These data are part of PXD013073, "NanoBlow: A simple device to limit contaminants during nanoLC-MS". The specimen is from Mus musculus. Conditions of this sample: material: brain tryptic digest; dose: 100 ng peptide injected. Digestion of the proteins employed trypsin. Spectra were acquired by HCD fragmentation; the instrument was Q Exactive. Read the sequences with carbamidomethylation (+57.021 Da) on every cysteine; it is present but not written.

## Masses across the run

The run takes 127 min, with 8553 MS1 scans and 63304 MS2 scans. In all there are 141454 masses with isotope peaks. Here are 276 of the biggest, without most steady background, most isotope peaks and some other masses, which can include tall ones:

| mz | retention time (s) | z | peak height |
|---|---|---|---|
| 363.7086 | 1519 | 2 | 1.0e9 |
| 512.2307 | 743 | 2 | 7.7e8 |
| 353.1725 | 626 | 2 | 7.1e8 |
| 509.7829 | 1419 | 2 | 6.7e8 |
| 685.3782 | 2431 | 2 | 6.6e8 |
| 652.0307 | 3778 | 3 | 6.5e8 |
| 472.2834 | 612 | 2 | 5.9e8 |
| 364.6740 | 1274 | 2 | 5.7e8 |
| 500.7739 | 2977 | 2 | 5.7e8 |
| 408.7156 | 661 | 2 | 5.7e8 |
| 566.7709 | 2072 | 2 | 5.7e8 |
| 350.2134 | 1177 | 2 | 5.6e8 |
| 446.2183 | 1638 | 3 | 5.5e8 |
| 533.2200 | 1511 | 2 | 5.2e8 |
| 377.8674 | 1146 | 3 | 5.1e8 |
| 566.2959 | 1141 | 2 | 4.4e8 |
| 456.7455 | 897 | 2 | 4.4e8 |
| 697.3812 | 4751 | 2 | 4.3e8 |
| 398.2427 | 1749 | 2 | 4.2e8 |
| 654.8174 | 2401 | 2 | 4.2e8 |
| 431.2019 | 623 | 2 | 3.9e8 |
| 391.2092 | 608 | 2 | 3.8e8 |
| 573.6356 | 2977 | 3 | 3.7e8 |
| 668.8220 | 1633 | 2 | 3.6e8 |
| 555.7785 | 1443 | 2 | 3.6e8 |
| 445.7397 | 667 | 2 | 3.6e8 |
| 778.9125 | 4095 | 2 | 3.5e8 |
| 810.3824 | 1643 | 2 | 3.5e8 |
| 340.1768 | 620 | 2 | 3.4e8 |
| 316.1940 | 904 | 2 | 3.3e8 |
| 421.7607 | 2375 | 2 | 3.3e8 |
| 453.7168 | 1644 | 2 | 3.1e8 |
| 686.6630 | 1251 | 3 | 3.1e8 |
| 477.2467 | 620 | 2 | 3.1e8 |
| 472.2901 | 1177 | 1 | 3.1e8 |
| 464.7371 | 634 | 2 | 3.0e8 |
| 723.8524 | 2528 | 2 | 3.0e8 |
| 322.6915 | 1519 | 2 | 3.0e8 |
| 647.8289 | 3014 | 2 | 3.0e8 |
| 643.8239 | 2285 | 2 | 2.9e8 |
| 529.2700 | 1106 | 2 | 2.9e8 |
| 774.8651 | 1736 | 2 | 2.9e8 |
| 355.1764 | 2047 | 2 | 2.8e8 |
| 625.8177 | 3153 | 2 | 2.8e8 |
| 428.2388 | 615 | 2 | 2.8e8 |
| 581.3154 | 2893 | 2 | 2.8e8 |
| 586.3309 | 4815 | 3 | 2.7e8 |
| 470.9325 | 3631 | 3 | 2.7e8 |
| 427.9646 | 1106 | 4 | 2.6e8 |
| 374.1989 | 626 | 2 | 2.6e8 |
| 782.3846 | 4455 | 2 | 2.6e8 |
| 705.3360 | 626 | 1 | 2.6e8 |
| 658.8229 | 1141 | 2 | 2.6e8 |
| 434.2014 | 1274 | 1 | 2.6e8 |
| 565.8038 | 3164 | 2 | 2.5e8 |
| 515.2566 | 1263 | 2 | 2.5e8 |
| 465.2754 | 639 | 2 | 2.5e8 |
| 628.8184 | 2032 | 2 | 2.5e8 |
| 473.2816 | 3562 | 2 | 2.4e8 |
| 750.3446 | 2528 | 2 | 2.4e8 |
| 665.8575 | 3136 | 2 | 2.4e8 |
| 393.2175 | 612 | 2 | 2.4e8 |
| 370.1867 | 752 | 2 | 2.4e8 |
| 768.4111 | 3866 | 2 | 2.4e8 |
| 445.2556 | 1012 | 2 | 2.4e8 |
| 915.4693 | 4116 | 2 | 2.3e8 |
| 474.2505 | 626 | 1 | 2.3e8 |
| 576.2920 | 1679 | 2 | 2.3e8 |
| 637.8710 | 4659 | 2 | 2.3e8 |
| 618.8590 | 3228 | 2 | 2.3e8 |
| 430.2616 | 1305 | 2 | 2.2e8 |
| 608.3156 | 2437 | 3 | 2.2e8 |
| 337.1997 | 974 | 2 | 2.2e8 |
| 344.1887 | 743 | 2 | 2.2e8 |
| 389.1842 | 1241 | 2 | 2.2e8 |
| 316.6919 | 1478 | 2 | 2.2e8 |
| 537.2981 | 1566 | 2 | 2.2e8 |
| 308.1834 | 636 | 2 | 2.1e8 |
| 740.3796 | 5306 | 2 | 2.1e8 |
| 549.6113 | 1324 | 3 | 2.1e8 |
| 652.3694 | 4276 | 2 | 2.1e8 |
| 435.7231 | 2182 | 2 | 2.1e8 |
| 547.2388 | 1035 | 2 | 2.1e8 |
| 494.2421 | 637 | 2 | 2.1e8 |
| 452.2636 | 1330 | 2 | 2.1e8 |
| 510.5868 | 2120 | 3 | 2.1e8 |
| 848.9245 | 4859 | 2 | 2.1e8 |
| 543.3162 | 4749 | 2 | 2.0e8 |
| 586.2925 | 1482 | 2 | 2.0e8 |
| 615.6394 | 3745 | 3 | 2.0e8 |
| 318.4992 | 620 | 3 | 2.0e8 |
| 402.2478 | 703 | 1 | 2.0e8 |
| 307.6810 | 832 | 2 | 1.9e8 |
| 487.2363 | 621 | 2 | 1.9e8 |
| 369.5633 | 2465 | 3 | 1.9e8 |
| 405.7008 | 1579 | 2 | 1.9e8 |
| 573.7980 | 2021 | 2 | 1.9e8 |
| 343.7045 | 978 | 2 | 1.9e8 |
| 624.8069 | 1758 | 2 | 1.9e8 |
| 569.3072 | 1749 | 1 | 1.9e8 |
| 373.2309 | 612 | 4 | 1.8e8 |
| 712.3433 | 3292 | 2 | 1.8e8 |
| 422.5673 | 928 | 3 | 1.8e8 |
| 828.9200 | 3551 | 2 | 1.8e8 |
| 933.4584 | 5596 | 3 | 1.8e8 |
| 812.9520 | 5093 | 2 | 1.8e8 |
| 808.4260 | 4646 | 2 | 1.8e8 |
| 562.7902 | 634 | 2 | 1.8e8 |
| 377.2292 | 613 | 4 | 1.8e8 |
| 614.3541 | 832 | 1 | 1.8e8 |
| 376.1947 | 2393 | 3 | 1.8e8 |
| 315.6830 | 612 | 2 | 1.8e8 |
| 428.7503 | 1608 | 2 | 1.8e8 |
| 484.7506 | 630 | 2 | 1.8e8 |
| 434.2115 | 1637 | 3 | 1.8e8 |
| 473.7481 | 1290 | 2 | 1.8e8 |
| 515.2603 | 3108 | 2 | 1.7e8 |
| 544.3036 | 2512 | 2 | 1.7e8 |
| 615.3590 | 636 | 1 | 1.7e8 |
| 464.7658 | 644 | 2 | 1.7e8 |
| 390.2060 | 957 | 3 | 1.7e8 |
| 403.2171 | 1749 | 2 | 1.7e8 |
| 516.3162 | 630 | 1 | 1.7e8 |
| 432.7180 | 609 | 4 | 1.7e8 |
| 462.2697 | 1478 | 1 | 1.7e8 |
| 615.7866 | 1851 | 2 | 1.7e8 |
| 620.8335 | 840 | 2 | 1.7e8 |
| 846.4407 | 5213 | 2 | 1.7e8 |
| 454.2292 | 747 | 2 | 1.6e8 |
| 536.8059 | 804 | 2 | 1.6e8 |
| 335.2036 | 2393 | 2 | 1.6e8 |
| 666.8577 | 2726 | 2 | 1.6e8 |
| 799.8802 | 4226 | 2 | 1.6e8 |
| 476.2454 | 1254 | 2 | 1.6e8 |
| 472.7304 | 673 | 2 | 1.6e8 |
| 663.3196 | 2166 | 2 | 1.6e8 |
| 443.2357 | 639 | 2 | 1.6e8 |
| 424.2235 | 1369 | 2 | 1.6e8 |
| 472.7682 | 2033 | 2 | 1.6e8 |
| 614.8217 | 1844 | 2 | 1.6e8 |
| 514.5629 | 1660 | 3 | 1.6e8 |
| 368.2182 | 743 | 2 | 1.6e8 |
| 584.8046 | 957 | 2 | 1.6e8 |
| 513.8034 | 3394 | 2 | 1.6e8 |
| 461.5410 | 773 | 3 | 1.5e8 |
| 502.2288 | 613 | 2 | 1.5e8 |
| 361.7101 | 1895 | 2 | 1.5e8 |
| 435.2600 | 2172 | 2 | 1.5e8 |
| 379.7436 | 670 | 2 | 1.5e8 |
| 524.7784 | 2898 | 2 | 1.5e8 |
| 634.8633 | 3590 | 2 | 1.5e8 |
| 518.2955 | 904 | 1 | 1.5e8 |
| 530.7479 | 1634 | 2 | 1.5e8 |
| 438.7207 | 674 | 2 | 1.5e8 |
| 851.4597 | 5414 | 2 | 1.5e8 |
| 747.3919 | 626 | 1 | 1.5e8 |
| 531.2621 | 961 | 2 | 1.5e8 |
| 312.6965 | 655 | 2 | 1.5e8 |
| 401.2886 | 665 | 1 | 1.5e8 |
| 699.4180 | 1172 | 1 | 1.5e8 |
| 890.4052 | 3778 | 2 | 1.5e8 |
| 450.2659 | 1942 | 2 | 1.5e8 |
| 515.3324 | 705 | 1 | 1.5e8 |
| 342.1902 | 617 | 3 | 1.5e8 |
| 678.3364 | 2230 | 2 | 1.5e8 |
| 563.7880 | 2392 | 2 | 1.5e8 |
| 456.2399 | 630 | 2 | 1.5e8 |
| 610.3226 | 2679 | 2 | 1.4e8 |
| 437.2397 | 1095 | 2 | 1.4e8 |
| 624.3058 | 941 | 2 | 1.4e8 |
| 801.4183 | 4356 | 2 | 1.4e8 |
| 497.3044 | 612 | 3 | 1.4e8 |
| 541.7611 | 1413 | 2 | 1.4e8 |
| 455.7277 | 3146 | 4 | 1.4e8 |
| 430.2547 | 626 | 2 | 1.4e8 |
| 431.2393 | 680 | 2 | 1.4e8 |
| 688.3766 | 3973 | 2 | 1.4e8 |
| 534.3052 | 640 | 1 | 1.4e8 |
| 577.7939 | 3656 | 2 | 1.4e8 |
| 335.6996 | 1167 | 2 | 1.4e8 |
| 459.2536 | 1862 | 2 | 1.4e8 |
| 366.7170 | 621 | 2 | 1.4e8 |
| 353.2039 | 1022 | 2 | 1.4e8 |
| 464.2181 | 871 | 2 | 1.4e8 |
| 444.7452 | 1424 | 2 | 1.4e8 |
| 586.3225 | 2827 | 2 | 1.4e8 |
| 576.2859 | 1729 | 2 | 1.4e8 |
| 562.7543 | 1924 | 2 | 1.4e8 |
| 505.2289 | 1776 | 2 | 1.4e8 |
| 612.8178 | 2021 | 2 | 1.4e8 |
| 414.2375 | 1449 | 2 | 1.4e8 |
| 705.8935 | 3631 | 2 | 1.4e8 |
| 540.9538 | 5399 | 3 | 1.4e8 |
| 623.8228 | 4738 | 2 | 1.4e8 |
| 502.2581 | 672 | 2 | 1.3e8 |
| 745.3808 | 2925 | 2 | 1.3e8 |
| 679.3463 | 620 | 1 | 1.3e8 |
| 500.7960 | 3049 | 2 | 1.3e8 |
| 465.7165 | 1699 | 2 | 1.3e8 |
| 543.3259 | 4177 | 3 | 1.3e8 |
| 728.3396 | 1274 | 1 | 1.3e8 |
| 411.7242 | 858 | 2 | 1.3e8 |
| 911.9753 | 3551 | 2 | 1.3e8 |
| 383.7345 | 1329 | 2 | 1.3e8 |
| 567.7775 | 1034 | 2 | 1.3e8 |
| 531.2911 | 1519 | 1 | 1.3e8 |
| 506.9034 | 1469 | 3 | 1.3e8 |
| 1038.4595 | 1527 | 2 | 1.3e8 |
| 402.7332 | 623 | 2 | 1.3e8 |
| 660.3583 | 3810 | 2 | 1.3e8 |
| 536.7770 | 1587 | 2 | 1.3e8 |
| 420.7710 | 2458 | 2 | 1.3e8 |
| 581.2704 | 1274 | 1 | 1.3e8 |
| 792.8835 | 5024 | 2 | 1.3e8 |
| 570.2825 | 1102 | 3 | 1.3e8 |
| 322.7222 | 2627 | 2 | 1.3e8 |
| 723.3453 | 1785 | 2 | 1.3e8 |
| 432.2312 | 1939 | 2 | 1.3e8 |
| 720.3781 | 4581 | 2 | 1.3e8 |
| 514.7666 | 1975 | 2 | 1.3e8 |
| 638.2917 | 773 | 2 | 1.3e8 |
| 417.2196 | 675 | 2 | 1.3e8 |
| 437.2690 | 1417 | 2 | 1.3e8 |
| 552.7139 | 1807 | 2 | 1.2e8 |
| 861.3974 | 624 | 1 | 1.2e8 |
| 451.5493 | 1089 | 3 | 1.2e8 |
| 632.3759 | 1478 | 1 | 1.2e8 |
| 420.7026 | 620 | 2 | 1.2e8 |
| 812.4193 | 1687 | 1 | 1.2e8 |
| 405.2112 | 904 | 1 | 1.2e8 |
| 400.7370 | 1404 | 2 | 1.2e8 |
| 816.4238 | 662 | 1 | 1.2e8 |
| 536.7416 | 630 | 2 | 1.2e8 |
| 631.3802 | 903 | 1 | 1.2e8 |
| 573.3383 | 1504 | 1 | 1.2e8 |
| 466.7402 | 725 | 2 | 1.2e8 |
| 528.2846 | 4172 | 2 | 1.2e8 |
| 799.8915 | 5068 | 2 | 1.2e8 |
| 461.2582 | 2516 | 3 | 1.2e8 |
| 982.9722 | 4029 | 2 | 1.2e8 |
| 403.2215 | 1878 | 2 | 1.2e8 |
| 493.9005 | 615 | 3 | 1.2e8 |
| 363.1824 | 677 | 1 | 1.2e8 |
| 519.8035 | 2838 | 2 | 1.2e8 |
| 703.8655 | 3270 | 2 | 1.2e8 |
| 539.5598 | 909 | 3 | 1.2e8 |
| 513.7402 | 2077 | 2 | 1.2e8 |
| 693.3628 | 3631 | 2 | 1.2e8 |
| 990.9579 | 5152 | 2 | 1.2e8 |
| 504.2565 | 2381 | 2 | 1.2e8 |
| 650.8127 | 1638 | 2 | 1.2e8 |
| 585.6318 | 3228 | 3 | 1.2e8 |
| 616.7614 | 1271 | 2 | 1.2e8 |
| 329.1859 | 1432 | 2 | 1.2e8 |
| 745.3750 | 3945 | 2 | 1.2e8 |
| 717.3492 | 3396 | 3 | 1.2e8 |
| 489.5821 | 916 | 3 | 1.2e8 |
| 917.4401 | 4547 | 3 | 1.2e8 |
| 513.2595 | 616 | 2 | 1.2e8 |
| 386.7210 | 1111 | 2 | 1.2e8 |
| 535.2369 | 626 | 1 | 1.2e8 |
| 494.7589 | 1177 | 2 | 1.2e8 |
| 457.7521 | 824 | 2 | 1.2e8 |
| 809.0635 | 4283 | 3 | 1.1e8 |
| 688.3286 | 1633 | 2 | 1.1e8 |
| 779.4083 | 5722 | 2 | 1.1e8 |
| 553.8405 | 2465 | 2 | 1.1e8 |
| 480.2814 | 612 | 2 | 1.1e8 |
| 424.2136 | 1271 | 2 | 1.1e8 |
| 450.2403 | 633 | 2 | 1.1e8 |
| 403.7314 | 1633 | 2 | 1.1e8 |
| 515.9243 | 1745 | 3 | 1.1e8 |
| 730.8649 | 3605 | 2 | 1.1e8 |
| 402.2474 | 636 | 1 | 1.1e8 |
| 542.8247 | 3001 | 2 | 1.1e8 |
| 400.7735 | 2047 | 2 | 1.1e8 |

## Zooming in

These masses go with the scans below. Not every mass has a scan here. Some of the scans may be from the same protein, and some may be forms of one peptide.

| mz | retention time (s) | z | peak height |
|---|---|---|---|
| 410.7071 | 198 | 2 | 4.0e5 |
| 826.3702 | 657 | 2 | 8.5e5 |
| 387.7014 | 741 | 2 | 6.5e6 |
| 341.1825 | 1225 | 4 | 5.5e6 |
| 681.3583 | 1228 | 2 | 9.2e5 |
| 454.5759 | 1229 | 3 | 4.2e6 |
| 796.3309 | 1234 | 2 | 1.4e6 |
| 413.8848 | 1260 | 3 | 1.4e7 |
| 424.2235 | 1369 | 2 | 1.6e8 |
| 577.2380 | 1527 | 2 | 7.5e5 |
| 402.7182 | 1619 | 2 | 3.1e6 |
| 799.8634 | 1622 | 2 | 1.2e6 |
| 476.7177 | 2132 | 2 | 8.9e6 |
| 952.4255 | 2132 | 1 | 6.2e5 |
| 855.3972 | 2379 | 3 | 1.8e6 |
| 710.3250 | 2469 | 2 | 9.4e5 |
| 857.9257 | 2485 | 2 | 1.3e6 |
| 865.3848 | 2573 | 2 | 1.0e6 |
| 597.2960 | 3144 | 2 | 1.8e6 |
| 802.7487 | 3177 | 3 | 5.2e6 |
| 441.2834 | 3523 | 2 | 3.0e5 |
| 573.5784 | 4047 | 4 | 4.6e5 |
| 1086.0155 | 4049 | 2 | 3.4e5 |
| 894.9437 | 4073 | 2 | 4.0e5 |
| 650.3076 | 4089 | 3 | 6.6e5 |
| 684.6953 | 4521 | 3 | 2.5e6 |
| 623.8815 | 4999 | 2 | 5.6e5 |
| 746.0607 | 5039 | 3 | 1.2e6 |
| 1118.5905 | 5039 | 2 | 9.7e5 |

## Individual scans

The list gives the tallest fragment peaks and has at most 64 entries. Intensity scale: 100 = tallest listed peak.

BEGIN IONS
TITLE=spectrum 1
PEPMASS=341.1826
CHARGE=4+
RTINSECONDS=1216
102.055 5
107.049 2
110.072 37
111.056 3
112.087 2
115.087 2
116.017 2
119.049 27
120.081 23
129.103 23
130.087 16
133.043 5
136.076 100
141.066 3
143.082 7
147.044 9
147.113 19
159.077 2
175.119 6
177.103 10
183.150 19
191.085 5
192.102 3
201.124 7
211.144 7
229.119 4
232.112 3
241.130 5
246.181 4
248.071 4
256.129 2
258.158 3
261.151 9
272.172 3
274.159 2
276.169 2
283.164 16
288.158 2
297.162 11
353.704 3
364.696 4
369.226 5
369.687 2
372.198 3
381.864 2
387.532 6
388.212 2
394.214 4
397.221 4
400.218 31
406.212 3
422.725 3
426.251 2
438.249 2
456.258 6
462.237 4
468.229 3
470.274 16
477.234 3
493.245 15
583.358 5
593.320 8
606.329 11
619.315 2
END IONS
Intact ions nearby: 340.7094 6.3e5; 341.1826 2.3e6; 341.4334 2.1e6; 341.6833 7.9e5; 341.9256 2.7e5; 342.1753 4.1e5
Rank 1: YTRPTHLSCVK 99%
From: Microtubule-associated protein 2 (Map2, P20357)
Ions assigned:
136.08,imm Y
110.07,imm H
400.22,y10(3+)
129.10,y1-H2O
147.11,y1
130.09,y1-NH3
493.25,y4
606.33,y5
201.12,int. LS
456.26,int. TRPT
133.04,imm C(cam)
248.07,int. SC
246.18,y2
406.21,y3
258.16,int. TR
422.73,y7(2+)
372.20,y6(2+)
369.69,b6-H2O(2+)
619.32,b5
112.09,imm R-NH3

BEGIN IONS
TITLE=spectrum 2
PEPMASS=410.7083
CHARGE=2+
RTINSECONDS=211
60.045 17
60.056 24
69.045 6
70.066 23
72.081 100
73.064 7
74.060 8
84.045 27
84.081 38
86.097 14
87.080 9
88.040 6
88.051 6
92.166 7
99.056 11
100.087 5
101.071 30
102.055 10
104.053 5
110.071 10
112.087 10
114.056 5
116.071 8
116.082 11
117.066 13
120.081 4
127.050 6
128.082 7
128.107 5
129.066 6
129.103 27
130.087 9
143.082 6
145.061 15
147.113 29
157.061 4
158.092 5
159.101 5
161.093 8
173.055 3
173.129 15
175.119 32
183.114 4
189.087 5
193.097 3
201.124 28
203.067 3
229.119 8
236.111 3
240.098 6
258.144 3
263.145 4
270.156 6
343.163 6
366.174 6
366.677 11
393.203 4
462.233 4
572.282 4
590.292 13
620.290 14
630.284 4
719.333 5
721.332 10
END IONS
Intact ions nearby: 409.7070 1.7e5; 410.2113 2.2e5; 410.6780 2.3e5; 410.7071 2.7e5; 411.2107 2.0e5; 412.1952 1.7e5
Rank 1: VTTDQEK 70%
From: Microtubule-associated protein 2 (Map2, P20357), if the peptide is right
Ions assigned:
72.08,imm V
84.08,imm K-NH3
101.07,imm Q
147.11,y1
201.12,b2
84.05,imm E-H2O
129.10,y1-H2O
173.13,a2
620.29,y5
102.06,imm E
721.33,y6
130.09,y1-NH3
74.06,imm T
88.04,imm D
183.11,b2-H2O
258.14,y2-H2O

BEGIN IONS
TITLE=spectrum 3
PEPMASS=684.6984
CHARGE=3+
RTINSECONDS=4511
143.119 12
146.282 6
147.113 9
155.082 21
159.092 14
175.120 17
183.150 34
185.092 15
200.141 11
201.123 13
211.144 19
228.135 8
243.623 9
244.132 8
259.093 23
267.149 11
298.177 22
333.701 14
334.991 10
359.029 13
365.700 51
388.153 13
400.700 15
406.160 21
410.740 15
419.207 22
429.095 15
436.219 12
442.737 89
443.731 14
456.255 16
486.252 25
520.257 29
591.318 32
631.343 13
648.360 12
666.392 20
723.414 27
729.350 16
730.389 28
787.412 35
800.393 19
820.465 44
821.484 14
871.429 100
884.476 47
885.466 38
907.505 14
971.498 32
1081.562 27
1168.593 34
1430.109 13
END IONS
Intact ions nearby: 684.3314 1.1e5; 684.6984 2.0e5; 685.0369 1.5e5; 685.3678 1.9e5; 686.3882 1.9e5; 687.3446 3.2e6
Rank 1: KDEWGLAAPISPGPLTPM[Oxidation]R 99%
From: Microtubule-associated protein 2 (Map2, P20357)
Ions assigned:
871.43,b8
442.74,y8(2+)
365.70,y6(2+)
884.48,y8
820.47,y8-CH4SO
787.41,y7
183.15,int. PI-CO
1168.59,b11
971.50,y9
591.32,y11(2+)
520.26,y4
730.39,y6
1081.56,b10
723.41,y7-CH4SO
486.25,y9(2+)
298.18,int. PIS
419.21,y3
155.08,int. PG
666.39,y6-CH4SO
800.39,b7
211.14,int. PI
175.12,y1
729.35,b6
456.26,y4-CH4SO
185.09,int. SP
410.74,y8-CH4SO(2+)
400.70,b7(2+)
159.09,imm W
333.70,y6-CH4SO(2+)
201.12,int. IS
436.22,b8(2+)
244.13,b2

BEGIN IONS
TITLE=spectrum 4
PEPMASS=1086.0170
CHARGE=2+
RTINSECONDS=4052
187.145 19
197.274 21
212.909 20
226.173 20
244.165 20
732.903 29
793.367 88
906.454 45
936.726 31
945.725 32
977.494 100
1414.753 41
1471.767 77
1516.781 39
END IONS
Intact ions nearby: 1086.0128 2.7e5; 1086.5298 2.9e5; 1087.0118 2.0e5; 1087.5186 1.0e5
Rank 1: SFCSM[Oxidation]AGPNLIAIGSSESAQK 90%
From: N(G),N(G)-dimethylarginine dimethylaminohydrolase 1 (Ddah1, Q9CWS0)
Ions assigned:
977.49,y10
793.37,y8
1471.77,y15
906.45,y9
1414.75,y14

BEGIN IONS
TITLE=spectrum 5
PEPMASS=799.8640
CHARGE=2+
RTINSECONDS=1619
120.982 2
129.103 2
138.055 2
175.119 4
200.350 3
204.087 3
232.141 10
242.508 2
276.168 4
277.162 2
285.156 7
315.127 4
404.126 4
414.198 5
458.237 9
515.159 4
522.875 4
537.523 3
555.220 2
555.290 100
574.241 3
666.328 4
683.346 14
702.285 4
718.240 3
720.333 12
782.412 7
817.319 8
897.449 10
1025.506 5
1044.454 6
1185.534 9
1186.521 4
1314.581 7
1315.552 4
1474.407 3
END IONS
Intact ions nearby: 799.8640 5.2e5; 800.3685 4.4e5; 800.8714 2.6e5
Rank 1: VGQECQDVQPPEGR 99%
From: Pleckstrin homology domain-containing family B member 1 (Plekhb1, Q9QYE9)
Ions assigned:
555.29,y5
683.35,y6
897.45,y8
232.14,y2
1185.53,y10
458.24,y4
817.32,b7
1314.58,y11
782.41,y7
285.16,b3
1044.45,b9
414.20,b4
1025.51,y9
666.33,y6-NH3
175.12,y1
702.29,b6
404.13,int. CQD
129.10,a2

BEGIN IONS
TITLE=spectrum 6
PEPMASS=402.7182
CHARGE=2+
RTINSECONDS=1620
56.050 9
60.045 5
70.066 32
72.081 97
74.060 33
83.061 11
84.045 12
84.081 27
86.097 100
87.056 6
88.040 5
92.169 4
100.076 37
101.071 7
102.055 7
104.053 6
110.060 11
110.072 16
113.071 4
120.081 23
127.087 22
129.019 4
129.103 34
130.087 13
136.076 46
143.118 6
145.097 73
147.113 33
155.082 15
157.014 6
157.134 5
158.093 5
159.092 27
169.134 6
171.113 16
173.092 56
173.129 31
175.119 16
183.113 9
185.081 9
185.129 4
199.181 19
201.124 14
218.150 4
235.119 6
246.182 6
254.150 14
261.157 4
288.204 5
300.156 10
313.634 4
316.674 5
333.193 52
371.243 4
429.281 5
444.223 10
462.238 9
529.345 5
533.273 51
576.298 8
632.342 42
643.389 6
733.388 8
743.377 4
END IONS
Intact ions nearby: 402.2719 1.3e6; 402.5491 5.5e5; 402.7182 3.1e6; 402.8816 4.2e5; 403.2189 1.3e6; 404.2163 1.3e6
Rank 1: ATVAEWK 99%
From: Spectrin beta chain (Sptbn2, Q68FG2)
Ions assigned:
72.08,imm V
145.10,a2
173.09,b2
333.19,y2
533.27,y4
632.34,y5
129.10,y1-H2O
74.06,imm T
147.11,y1
173.13,int. TV-CO
159.09,imm W
84.08,imm K-NH3
171.11,int. VA
155.08,b2-H2O
254.15,b3-H2O
201.12,int. TV
130.09,y1-NH3
84.05,imm E-H2O
300.16,int. VAE
444.22,y3-H2O
183.11,int. TV-H2O
462.24,y3
733.39,y6
102.06,imm E
143.12,int. VA-CO
316.67,y5(2+)

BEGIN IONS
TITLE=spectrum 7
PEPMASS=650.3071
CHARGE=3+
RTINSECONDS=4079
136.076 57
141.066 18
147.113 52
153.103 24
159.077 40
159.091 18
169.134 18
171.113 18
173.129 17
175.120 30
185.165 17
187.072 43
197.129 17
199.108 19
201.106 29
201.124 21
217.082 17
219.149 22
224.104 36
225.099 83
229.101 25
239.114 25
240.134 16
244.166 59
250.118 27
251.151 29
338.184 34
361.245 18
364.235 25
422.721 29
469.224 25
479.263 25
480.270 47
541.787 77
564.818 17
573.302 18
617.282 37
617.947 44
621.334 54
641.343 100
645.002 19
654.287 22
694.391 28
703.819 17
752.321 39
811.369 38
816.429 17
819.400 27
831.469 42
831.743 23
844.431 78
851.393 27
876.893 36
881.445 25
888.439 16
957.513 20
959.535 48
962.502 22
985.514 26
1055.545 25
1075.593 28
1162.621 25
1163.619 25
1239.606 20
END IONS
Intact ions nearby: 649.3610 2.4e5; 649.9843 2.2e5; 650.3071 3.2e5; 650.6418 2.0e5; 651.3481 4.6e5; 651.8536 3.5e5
Rank 1: VPMNTVDFGHVTEEW[Dioxidation]R 35%
From: Synaptotagmin-1 (Syt1, P46096), if the peptide is right
Ions assigned:
752.32,y5
811.37,y13(2+)
617.28,y15(3+)
876.89,y14(2+)
175.12,y1
851.39,y6
654.29,y10(2+)
169.13,a2
159.09,imm W
197.13,b2
703.82,y11(2+)

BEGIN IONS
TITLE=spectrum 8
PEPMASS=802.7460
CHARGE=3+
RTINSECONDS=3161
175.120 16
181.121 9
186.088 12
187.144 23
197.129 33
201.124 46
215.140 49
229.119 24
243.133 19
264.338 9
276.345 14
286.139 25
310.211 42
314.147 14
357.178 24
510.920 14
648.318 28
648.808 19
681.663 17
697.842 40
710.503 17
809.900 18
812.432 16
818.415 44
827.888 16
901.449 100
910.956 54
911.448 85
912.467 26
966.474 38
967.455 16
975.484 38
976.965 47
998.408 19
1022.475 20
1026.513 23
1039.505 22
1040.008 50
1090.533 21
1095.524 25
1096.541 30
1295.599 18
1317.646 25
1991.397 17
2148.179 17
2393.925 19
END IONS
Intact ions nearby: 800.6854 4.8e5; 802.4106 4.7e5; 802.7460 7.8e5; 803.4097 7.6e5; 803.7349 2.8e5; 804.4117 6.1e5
Rank 1: LTLEQ[Deamidated]GQQLVAEGHPGANQASTR 45%; else LTLEQGQ[Deamidated]QLVAEGHPGANQASTR 35%
The fragments leave the site open.
From: Spectrin beta chain (Sptbn2, Q68FG2), if the peptide is right
Ions assigned for the first candidate:
901.45,y9
910.96,y18(2+)
1040.01,y20(2+)
215.14,b2
818.42,y16(2+)
310.21,b3-H2O
697.84,y14(2+)
975.48,y19(2+)
966.47,y19-H2O(2+)
197.13,b2-H2O
1096.54,y21(2+)
648.32,y13(2+)
1095.52,y11
357.18,int. VAEG
187.14,a2
243.13,int. LE
809.90,y16-NH3(2+)
1295.60,y13
175.12,y1
314.15,int. GQQ
186.09,int. GQ

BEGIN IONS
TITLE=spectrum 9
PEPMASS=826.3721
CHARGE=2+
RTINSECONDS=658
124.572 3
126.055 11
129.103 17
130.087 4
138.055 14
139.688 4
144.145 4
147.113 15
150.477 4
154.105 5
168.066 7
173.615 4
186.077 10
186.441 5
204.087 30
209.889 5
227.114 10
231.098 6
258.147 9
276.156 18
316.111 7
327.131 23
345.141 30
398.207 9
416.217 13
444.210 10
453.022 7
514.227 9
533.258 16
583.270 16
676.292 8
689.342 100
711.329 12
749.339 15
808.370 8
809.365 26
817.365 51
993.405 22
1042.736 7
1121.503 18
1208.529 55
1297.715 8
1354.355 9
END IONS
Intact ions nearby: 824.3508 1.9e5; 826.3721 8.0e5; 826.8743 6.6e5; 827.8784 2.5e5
Rank 1: ETNVSKEDTDQEEK 99%
From: PC4 and SFRS1-interacting protein (Psip1, Q99JF8)
Ions assigned:
1208.53,y10
817.37,precursor-H2O(2+)
345.14,b3
327.13,b3-H2O
993.41,y8
276.16,y2
1121.50,y9
129.10,y1-H2O
533.26,y4
749.34,y6
147.11,y1
416.22,a4
711.33,y12(2+)
444.21,b4
258.15,y2-H2O
231.10,b2
130.09,y1-NH3

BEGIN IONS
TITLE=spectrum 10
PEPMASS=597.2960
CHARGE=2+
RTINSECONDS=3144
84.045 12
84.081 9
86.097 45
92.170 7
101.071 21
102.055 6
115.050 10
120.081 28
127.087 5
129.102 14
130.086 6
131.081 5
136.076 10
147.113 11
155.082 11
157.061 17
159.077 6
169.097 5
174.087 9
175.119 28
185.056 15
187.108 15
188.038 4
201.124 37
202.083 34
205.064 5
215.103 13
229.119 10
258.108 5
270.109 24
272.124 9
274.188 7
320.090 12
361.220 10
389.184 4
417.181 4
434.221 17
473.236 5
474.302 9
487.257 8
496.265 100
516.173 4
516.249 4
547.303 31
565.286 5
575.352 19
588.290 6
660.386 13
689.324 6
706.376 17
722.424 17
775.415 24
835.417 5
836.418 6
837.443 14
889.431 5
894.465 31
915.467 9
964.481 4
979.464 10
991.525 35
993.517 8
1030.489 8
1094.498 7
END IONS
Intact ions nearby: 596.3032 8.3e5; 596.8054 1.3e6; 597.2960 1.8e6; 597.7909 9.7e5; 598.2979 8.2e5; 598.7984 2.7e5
Rank 1: VDGM[Oxidation]DILCVR 90%
From: Pyruvate dehydrogenase E1 component subunit alpha, somatic form, mitochondrial (Pdha1, P35486)
Ions assigned:
86.10,imm L/I
547.30,y4
175.12,y1
775.42,y6
434.22,y3
187.11,a2
660.39,y5
215.10,b2
320.09,int. DGM[Oxidation]
979.46,y8
272.12,b3
915.47,y8-CH4SO
274.19,y2
1094.50,y9
565.29,precursor-CH4SO(2+)
516.17,b5-H2O
Probable co-eluting peptide: SNPGDFTLSVR/2 at m/z 596.81, with b2 202.08, y3 361.22, y4 474.30, y5 575.35, y6 722.42, y7 837.44, y8 894.47, y9 991.53

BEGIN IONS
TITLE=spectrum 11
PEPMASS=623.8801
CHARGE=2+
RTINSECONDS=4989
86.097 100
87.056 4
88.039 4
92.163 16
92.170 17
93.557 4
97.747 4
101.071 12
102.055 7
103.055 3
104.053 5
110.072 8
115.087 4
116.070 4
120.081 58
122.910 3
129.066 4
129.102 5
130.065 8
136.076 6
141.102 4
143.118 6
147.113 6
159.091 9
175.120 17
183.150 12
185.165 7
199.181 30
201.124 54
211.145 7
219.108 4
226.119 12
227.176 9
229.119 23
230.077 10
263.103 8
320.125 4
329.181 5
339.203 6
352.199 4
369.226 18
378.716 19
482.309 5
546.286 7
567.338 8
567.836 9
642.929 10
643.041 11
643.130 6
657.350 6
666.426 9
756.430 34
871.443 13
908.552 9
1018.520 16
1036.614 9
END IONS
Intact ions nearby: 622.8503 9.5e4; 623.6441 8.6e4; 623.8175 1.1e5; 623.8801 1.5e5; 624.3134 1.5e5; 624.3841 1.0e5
Rank 1: LPQLEALLPPR 99%
From: DnaJ homolog subfamily A member 4 (Dnaja4, Q9JMC3)
Ions assigned:
86.10,imm L/I
369.23,y3
175.12,y1
101.07,imm Q
183.15,a2
567.84,y10(2+) iso1
1036.61,y9
908.55,y8
666.43,y6
567.34,y10(2+)
102.06,imm E
211.15,b2
339.20,b3
482.31,y4
352.20,y3-NH3

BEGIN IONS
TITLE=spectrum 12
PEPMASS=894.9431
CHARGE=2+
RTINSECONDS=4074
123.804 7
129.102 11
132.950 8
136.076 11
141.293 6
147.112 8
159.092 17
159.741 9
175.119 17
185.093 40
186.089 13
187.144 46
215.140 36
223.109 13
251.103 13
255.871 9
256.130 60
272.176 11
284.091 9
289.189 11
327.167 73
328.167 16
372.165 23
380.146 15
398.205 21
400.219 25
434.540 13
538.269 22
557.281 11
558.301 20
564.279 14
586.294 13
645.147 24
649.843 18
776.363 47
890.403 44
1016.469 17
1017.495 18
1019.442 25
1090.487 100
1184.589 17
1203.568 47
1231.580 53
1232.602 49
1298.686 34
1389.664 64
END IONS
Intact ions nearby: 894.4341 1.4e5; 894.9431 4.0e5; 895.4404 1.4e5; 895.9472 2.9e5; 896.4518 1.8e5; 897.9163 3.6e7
Rank 1: TLGQWIAENPDCLGSK 99%
From: Mannose-6-phosphate isomerase (Mpi, Q924M7)
Ions assigned:
1090.49,y10
1389.66,y12
1203.57,y11
776.36,y7
187.14,a2
890.40,y8
215.14,b2
1019.44,y9
400.22,b4
372.17,int. GQW
558.30,a5
159.09,imm W
564.28,y5
586.29,b5
186.09,int. GQ
129.10,y1-H2O
147.11,y1

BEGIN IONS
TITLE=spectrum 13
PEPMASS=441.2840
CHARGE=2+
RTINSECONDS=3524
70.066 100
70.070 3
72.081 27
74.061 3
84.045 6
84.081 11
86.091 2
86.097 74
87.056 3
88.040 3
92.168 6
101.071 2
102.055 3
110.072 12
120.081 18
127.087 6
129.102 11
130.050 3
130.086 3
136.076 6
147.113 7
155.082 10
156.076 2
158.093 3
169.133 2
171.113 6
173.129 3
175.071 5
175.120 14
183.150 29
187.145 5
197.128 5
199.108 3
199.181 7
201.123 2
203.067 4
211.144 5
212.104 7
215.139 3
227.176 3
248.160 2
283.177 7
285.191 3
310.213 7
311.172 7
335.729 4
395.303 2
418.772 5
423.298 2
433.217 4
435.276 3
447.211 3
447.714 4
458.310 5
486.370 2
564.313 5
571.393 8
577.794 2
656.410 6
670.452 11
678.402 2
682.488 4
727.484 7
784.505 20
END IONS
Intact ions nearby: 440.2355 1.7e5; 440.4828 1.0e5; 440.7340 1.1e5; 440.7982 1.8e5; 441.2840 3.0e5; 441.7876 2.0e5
Rank 1: PGGVLAVLR 99%
From: Catechol O-methyltransferase domain-containing protein 1 (Comtd1, Q8BIG7)
Ions assigned:
70.07,imm P
86.10,imm L/I
72.08,imm V
784.51,y8
175.12,y1
155.08,b2
571.39,y5
727.48,y7
212.10,b3
283.18,a4
311.17,b4
127.09,a2
171.11,int. AV
458.31,y4
158.09,y1-NH3

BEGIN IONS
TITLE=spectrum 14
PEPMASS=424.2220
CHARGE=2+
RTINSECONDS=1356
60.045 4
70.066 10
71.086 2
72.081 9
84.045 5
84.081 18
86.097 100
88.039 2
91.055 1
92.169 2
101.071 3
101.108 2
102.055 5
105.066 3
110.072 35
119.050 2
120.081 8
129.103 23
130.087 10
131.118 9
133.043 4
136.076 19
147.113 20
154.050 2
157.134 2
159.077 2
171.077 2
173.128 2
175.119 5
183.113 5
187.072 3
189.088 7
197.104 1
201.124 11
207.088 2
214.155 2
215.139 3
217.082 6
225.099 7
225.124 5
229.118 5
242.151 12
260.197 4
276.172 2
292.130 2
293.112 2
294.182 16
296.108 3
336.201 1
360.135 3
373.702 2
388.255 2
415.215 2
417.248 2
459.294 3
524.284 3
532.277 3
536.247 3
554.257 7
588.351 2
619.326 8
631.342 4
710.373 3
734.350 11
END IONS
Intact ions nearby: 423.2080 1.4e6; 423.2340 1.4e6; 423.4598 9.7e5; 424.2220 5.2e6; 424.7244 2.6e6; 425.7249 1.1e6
Rank 1: HSTLDFK 65%; else LDCAQLK 15%
More than one sequence is compatible with the scan.
From: Spermine synthase (Sms, P97355), if the peptide is right
Ions assigned for the first candidate:
86.10,imm L/I
110.07,imm H
129.10,y1-H2O
147.11,y1
84.08,imm K-NH3
294.18,y2
201.12,int. LD-CO
130.09,y1-NH3
120.08,imm F
189.09,int. ST
225.10,b2
554.26,b5
229.12,int. LD
60.05,imm S
710.37,y6
215.14,int. TL
536.25,b5-H2O
88.04,imm D
171.08,int. ST-H2O
207.09,b2-H2O
415.22,precursor-H2O(2+)
101.11,imm K
276.17,y2-H2O
197.10,a2

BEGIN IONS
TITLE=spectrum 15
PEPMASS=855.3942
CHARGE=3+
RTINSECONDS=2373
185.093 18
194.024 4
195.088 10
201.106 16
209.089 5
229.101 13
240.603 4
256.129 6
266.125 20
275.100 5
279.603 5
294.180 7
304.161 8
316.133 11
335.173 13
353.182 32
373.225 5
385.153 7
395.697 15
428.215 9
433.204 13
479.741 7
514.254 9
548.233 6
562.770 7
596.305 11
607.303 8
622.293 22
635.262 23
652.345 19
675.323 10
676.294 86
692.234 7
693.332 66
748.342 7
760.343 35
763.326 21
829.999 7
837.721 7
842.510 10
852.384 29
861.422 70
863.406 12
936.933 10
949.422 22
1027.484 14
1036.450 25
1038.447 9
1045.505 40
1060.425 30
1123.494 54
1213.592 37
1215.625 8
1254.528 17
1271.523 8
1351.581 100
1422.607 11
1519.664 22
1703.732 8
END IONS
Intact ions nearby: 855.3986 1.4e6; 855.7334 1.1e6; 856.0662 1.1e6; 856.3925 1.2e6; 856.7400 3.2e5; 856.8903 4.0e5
Rank 1: GHAPSTAAPAPSPAPMSSSVQSDEER 99%
From: Transmembrane protein 163 (Tmem163, Q8C996)
Ions assigned:
1351.58,y12
676.29,y12(2+)
861.42,b10
693.33,b8
1123.49,y10
1045.51,b12
1213.59,b14
760.34,y14(2+)
353.18,int. PAPS
852.38,y16(2+)
1036.45,y9
635.26,y5
949.42,y8
1519.66,y14
622.29,b7
763.33,y6
266.13,b3
185.09,int. PS
1254.53,y11
201.11,int. PM-CO
395.70,b9(2+)
1027.48,b12-H2O
433.20,y3
229.10,int. PM
316.13,int. PMS
1422.61,y13
195.09,b2
675.32,b8-H2O
514.25,b12-H2O(2+)
428.22,int. PSTAA
1703.73,y16
607.30,b14(2+)
304.16,y2
562.77,b13-H2O(2+)
479.74,b11(2+)
256.13,int. APS
548.23,y4

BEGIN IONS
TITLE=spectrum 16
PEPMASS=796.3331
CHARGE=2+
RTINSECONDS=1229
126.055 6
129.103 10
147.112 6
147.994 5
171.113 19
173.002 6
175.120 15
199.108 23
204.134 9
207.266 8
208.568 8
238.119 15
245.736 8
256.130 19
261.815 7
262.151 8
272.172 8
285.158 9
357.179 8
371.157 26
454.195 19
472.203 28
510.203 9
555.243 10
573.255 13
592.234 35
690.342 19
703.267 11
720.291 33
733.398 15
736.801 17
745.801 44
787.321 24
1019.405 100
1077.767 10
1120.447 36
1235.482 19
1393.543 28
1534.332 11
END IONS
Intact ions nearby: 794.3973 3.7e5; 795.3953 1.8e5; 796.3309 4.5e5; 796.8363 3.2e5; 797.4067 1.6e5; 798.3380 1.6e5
Rank 1: TPGTDTPSDQPCCR 99%
From: a variant or close relative of Endophilin-A3 (Sh3gl3, Q62421)
Ions assigned:
1019.41,y8
745.80,y13(2+)
1120.45,y9
592.23,y4
720.29,y5
1393.54,y12
472.20,b5
371.16,int. PGTD
787.32,precursor-H2O(2+)
199.11,b2
454.20,b5-H2O
256.13,b3
171.11,a2
1235.48,y10
736.80,y13-H2O(2+)
175.12,y1
238.12,b3-H2O
573.26,b6
703.27,y5-NH3
555.24,b6-H2O
510.20,y8(2+)
357.18,b4

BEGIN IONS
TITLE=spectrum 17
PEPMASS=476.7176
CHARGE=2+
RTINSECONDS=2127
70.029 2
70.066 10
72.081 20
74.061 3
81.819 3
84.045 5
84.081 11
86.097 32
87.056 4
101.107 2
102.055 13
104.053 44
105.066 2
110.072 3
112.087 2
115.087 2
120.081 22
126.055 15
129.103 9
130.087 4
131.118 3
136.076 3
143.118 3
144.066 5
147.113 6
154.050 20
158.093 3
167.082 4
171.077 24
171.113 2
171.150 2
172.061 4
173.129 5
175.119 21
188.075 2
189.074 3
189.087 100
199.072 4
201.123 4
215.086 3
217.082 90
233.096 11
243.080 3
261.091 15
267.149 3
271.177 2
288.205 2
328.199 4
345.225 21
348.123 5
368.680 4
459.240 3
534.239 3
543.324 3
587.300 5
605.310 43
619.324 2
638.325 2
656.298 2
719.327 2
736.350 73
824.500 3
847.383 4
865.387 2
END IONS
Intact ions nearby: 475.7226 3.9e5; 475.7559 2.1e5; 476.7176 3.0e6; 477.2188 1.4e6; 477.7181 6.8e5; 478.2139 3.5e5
Rank 1: SEMEMGLR 99%
From: Hexokinase-1 (Hk1, P17710)
Ions assigned:
189.09,a2
217.08,b2
736.35,y6
104.05,imm M
605.31,y5
86.10,imm L/I
175.12,y1
345.23,y3
261.09,int. EM
102.06,imm E
233.10,int. EM-CO
84.05,imm E-H2O
587.30,y5-H2O
348.12,b3
328.20,y3-NH3
199.07,b2-H2O
368.68,y6(2+)
847.38,y7-H2O
243.08,int. EM-H2O
158.09,y1-NH3
143.12,int. GL-CO
459.24,y4-NH3
288.21,y2
865.39,y7
719.33,y6-NH3
112.09,imm R-NH3
271.18,y2-NH3
171.11,int. GL

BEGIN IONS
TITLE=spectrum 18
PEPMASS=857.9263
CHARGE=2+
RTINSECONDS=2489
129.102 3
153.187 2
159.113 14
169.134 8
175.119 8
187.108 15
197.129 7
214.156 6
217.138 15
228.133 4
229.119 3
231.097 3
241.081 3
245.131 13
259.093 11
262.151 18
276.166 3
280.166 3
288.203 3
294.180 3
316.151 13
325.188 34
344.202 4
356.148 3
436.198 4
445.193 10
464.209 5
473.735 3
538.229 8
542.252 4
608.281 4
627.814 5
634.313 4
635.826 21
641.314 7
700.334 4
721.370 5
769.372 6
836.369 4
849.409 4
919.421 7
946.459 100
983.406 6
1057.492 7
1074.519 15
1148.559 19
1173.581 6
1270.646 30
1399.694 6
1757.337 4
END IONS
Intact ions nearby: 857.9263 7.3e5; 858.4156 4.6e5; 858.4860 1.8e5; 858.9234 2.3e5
Rank 1: SVEEPVQPGGTGLSDSR 99%
From: Kinesin light chain (Klc2, Q91YS4)
Ions assigned:
946.46,y10
325.19,int. PVQ
1270.65,y13
635.83,y13(2+)
262.15,y2
1074.52,y11
187.11,b2
159.11,a2
316.15,b3
259.09,int. EE
445.19,b4
175.12,y1
169.13,int. PV-CO
197.13,int. PV
1057.49,y11-NH3
641.31,b6
1399.69,y14
1173.58,y12
769.37,b7
464.21,y4
849.41,y9
634.31,y6
228.13,int. VQ
542.25,b5
241.08,int. EE-H2O
473.74,y10(2+)
231.10,int. EE-CO
356.15,int. EEP
229.12,int. VE

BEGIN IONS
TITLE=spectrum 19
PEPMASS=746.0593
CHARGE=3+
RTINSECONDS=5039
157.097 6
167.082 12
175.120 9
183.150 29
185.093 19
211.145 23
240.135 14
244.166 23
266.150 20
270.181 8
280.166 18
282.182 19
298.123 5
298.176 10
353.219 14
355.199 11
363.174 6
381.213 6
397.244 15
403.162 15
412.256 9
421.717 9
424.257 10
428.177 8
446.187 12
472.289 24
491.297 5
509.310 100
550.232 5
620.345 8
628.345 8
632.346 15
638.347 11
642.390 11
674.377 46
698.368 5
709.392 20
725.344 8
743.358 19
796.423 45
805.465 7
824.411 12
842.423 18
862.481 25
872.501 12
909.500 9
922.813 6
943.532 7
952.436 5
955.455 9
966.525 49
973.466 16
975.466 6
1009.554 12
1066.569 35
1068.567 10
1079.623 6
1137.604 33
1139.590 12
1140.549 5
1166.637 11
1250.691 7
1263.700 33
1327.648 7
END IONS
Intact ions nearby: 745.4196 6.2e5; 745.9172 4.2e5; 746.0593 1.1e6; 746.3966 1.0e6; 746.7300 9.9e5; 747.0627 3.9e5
Rank 1: QSTEPSIVMPSIGLSAEPPAPK 99%
From: Microtubule-associated protein 2 (Map2, P20357)
Ions assigned:
509.31,y5
966.53,y10
796.42,y8
1263.70,y13
244.17,y2
709.39,y7
266.15,int. PPA
185.09,int. PS
743.36,b7
842.42,b8
973.47,b9
397.24,int. PSIV
632.35,y13(2+)
167.08,int. PS-H2O
824.41,b8-H2O
446.19,b4
1166.64,y12
355.20,y7(2+)
638.35,y6
298.18,y3-NH3
412.26,y4
955.46,b9-H2O
909.50,y9
428.18,b4-H2O
725.34,b7-H2O
620.35,y6-H2O
1327.65,b13
157.10,int. PS-CO
1079.62,y11

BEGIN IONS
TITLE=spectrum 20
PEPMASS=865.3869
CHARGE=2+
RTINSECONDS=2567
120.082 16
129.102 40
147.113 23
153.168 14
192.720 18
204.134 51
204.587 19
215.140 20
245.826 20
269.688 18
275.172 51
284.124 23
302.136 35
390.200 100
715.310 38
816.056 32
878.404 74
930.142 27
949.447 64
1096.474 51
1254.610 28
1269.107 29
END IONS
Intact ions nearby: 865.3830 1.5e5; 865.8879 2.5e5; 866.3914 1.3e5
Rank 1: VSDFGQM[Oxidation]ASGMNVDAGK 99%
From: Microtubule-associated protein 2 (Map2, P20357)
Ions assigned:
390.20,y4
878.40,y9
949.45,y10
204.13,y2
1096.47,y11
275.17,y3
129.10,y1-H2O
302.14,b3
147.11,y1
284.12,b3-H2O
120.08,imm F

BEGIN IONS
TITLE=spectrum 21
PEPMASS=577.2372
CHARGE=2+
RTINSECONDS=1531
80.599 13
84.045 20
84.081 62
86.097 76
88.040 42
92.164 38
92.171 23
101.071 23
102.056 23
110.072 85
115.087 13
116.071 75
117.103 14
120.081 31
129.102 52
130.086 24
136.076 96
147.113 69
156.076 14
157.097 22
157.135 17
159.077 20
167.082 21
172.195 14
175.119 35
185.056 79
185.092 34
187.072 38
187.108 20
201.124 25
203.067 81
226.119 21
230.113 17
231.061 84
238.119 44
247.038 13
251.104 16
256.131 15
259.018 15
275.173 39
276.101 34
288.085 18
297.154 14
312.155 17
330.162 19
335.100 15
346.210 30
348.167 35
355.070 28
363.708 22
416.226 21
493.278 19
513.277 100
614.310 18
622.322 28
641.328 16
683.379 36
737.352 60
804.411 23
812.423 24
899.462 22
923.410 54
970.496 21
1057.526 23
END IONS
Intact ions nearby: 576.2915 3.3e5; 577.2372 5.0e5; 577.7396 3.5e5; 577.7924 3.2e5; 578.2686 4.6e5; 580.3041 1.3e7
Rank 1: DDGEDEFAGAK 99%
From: Cell cycle and apoptosis regulator protein 2 (Ccar2, Q8VDP4)
Ions assigned:
231.06,b2
203.07,a2
147.11,y1
84.08,imm K-NH3
737.35,y7
923.41,y9
129.10,y1-H2O
88.04,a1
275.17,y3
120.08,imm F
346.21,y4
622.32,y6
201.12,y2-NH3
130.09,y1-NH3
102.06,imm E
84.05,imm E-H2O
493.28,y5
288.09,b3

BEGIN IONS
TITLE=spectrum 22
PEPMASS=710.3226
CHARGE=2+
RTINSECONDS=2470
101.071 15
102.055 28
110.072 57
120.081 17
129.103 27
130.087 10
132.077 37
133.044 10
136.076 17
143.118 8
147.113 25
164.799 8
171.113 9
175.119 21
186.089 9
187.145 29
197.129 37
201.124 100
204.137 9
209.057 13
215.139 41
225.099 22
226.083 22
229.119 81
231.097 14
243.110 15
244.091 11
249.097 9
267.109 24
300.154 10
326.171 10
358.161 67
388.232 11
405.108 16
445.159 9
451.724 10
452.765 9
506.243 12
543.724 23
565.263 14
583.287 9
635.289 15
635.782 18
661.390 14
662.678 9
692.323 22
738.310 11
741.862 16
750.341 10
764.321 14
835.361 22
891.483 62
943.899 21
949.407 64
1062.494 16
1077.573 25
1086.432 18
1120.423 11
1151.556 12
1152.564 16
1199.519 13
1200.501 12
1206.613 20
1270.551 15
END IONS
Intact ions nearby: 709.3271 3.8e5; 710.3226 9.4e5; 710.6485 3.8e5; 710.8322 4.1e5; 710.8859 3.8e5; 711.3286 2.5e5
Rank 1: DLEINAEEETEK 90%
From: 480-kDa ankyrinG (Ank3, W6PPR4)
Ions assigned:
201.12,a2
229.12,b2
358.16,b3
949.41,y8
102.06,imm E
129.10,y1-H2O
147.11,y1
835.36,y7
1062.49,y9
635.29,y5
764.32,y6
506.24,y4
130.09,y1-NH3
Probable co-eluting peptide: ITESVTETAQTIK/2 at m/z 710.88, with b2 215.14, y6 661.39, y8 891.48, y10 1077.57, y11 1206.61

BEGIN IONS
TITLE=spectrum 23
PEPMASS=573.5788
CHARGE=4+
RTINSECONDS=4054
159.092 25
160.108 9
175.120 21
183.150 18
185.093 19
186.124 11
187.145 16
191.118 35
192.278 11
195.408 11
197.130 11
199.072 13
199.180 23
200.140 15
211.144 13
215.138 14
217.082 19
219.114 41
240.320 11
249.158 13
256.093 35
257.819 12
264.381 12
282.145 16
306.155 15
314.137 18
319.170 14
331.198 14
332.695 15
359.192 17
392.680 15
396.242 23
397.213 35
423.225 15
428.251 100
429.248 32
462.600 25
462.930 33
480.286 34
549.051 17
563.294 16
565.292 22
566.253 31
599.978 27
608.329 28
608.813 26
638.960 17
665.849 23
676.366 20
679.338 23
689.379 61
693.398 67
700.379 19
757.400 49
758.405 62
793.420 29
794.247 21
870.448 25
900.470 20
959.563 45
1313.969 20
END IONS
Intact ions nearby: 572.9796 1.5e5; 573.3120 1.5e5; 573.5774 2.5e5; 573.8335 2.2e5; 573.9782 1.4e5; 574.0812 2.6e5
Rank 1: VKLEGHELPSELPAHLLPPSK 90%
From: EH domain-containing protein 3 (Ehd3, Q9QXY6)
Ions assigned:
428.25,y4
693.40,y13(2+)
959.56,y9
397.21,b7(2+)
480.29,y9(2+)
462.93,y13(3+) iso1
793.42,b7
462.60,y13(3+)
396.24,y7(2+)
314.14,int. PSE
282.15,int. PPS
332.70,b6(2+)
306.16,int. PAH
331.20,y3
211.14,b2-NH3

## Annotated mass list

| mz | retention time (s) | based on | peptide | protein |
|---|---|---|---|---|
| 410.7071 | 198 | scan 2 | VTTDQEK (uncertain) | Map2, if the peptide is right |
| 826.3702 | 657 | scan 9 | ETNVSKEDTDQEEK | Psip1 |
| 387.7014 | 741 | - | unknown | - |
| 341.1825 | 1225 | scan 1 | YTRPTHLSCVK | Map2 |
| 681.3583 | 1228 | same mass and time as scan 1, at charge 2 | YTRPTHLSCVK | Map2 |
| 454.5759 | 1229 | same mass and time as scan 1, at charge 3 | YTRPTHLSCVK | Map2 |
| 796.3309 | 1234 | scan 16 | TPGTDTPSDQPCCR | a variant or close relative of Sh3gl3 |
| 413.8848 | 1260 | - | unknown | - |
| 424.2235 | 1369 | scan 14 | HSTLDFK (uncertain) | Sms, if the peptide is right |
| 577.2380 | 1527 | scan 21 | DDGEDEFAGAK | Ccar2 |
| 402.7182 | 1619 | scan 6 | ATVAEWK | Sptbn2 |
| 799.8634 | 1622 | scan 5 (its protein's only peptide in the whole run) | VGQECQDVQPPEGR | Plekhb1 (rests on one peptide) |
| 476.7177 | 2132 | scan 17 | SEMEMGLR | Hk1 |
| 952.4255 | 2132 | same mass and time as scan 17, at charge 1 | SEMEMGLR | Hk1 |
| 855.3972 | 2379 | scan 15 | GHAPSTAAPAPSPAPMSSSVQSDEER | Tmem163 |
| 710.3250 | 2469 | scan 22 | DLEINAEEETEK | Ank3 |
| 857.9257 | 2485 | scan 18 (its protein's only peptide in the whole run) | SVEEPVQPGGTGLSDSR | Klc2 (rests on one peptide) |
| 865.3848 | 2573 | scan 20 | VSDFGQM[Oxidation]ASGMNVDAGK | Map2 |
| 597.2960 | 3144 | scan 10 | VDGM[Oxidation]DILCVR | Pdha1 |
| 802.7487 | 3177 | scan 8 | LTLEQ[Deamidated]GQQLVAEGHPGANQASTR (only a guess) | Sptbn2, if the peptide is right |
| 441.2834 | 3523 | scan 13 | PGGVLAVLR | Comtd1 |
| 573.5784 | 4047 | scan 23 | VKLEGHELPSELPAHLLPPSK | Ehd3 |
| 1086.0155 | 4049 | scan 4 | SFCSM[Oxidation]AGPNLIAIGSSESAQK | Ddah1 |
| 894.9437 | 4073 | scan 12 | TLGQWIAENPDCLGSK | Mpi |
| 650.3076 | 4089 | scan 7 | VPMNTVDFGHVTEEW[Dioxidation]R (only a guess) | Syt1, if the peptide is right |
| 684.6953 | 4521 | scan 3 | KDEWGLAAPISPGPLTPM[Oxidation]R | Map2 |
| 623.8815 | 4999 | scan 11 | LPQLEALLPPR | Dnaja4 |
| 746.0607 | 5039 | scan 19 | QSTEPSIVMPSIGLSAEPPAPK | Map2 |
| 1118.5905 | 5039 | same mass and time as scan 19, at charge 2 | QSTEPSIVMPSIGLSAEPPAPK | Map2 |

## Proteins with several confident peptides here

- Scans 1, 3, 19 and 20: 4 peptides of Microtubule-associated protein 2 (Map2, P20357). These scans cover residues 237-258, 273-291, 1056-1072 and 1498-1508 of its 1828 residues. Scan 2 may belong here too.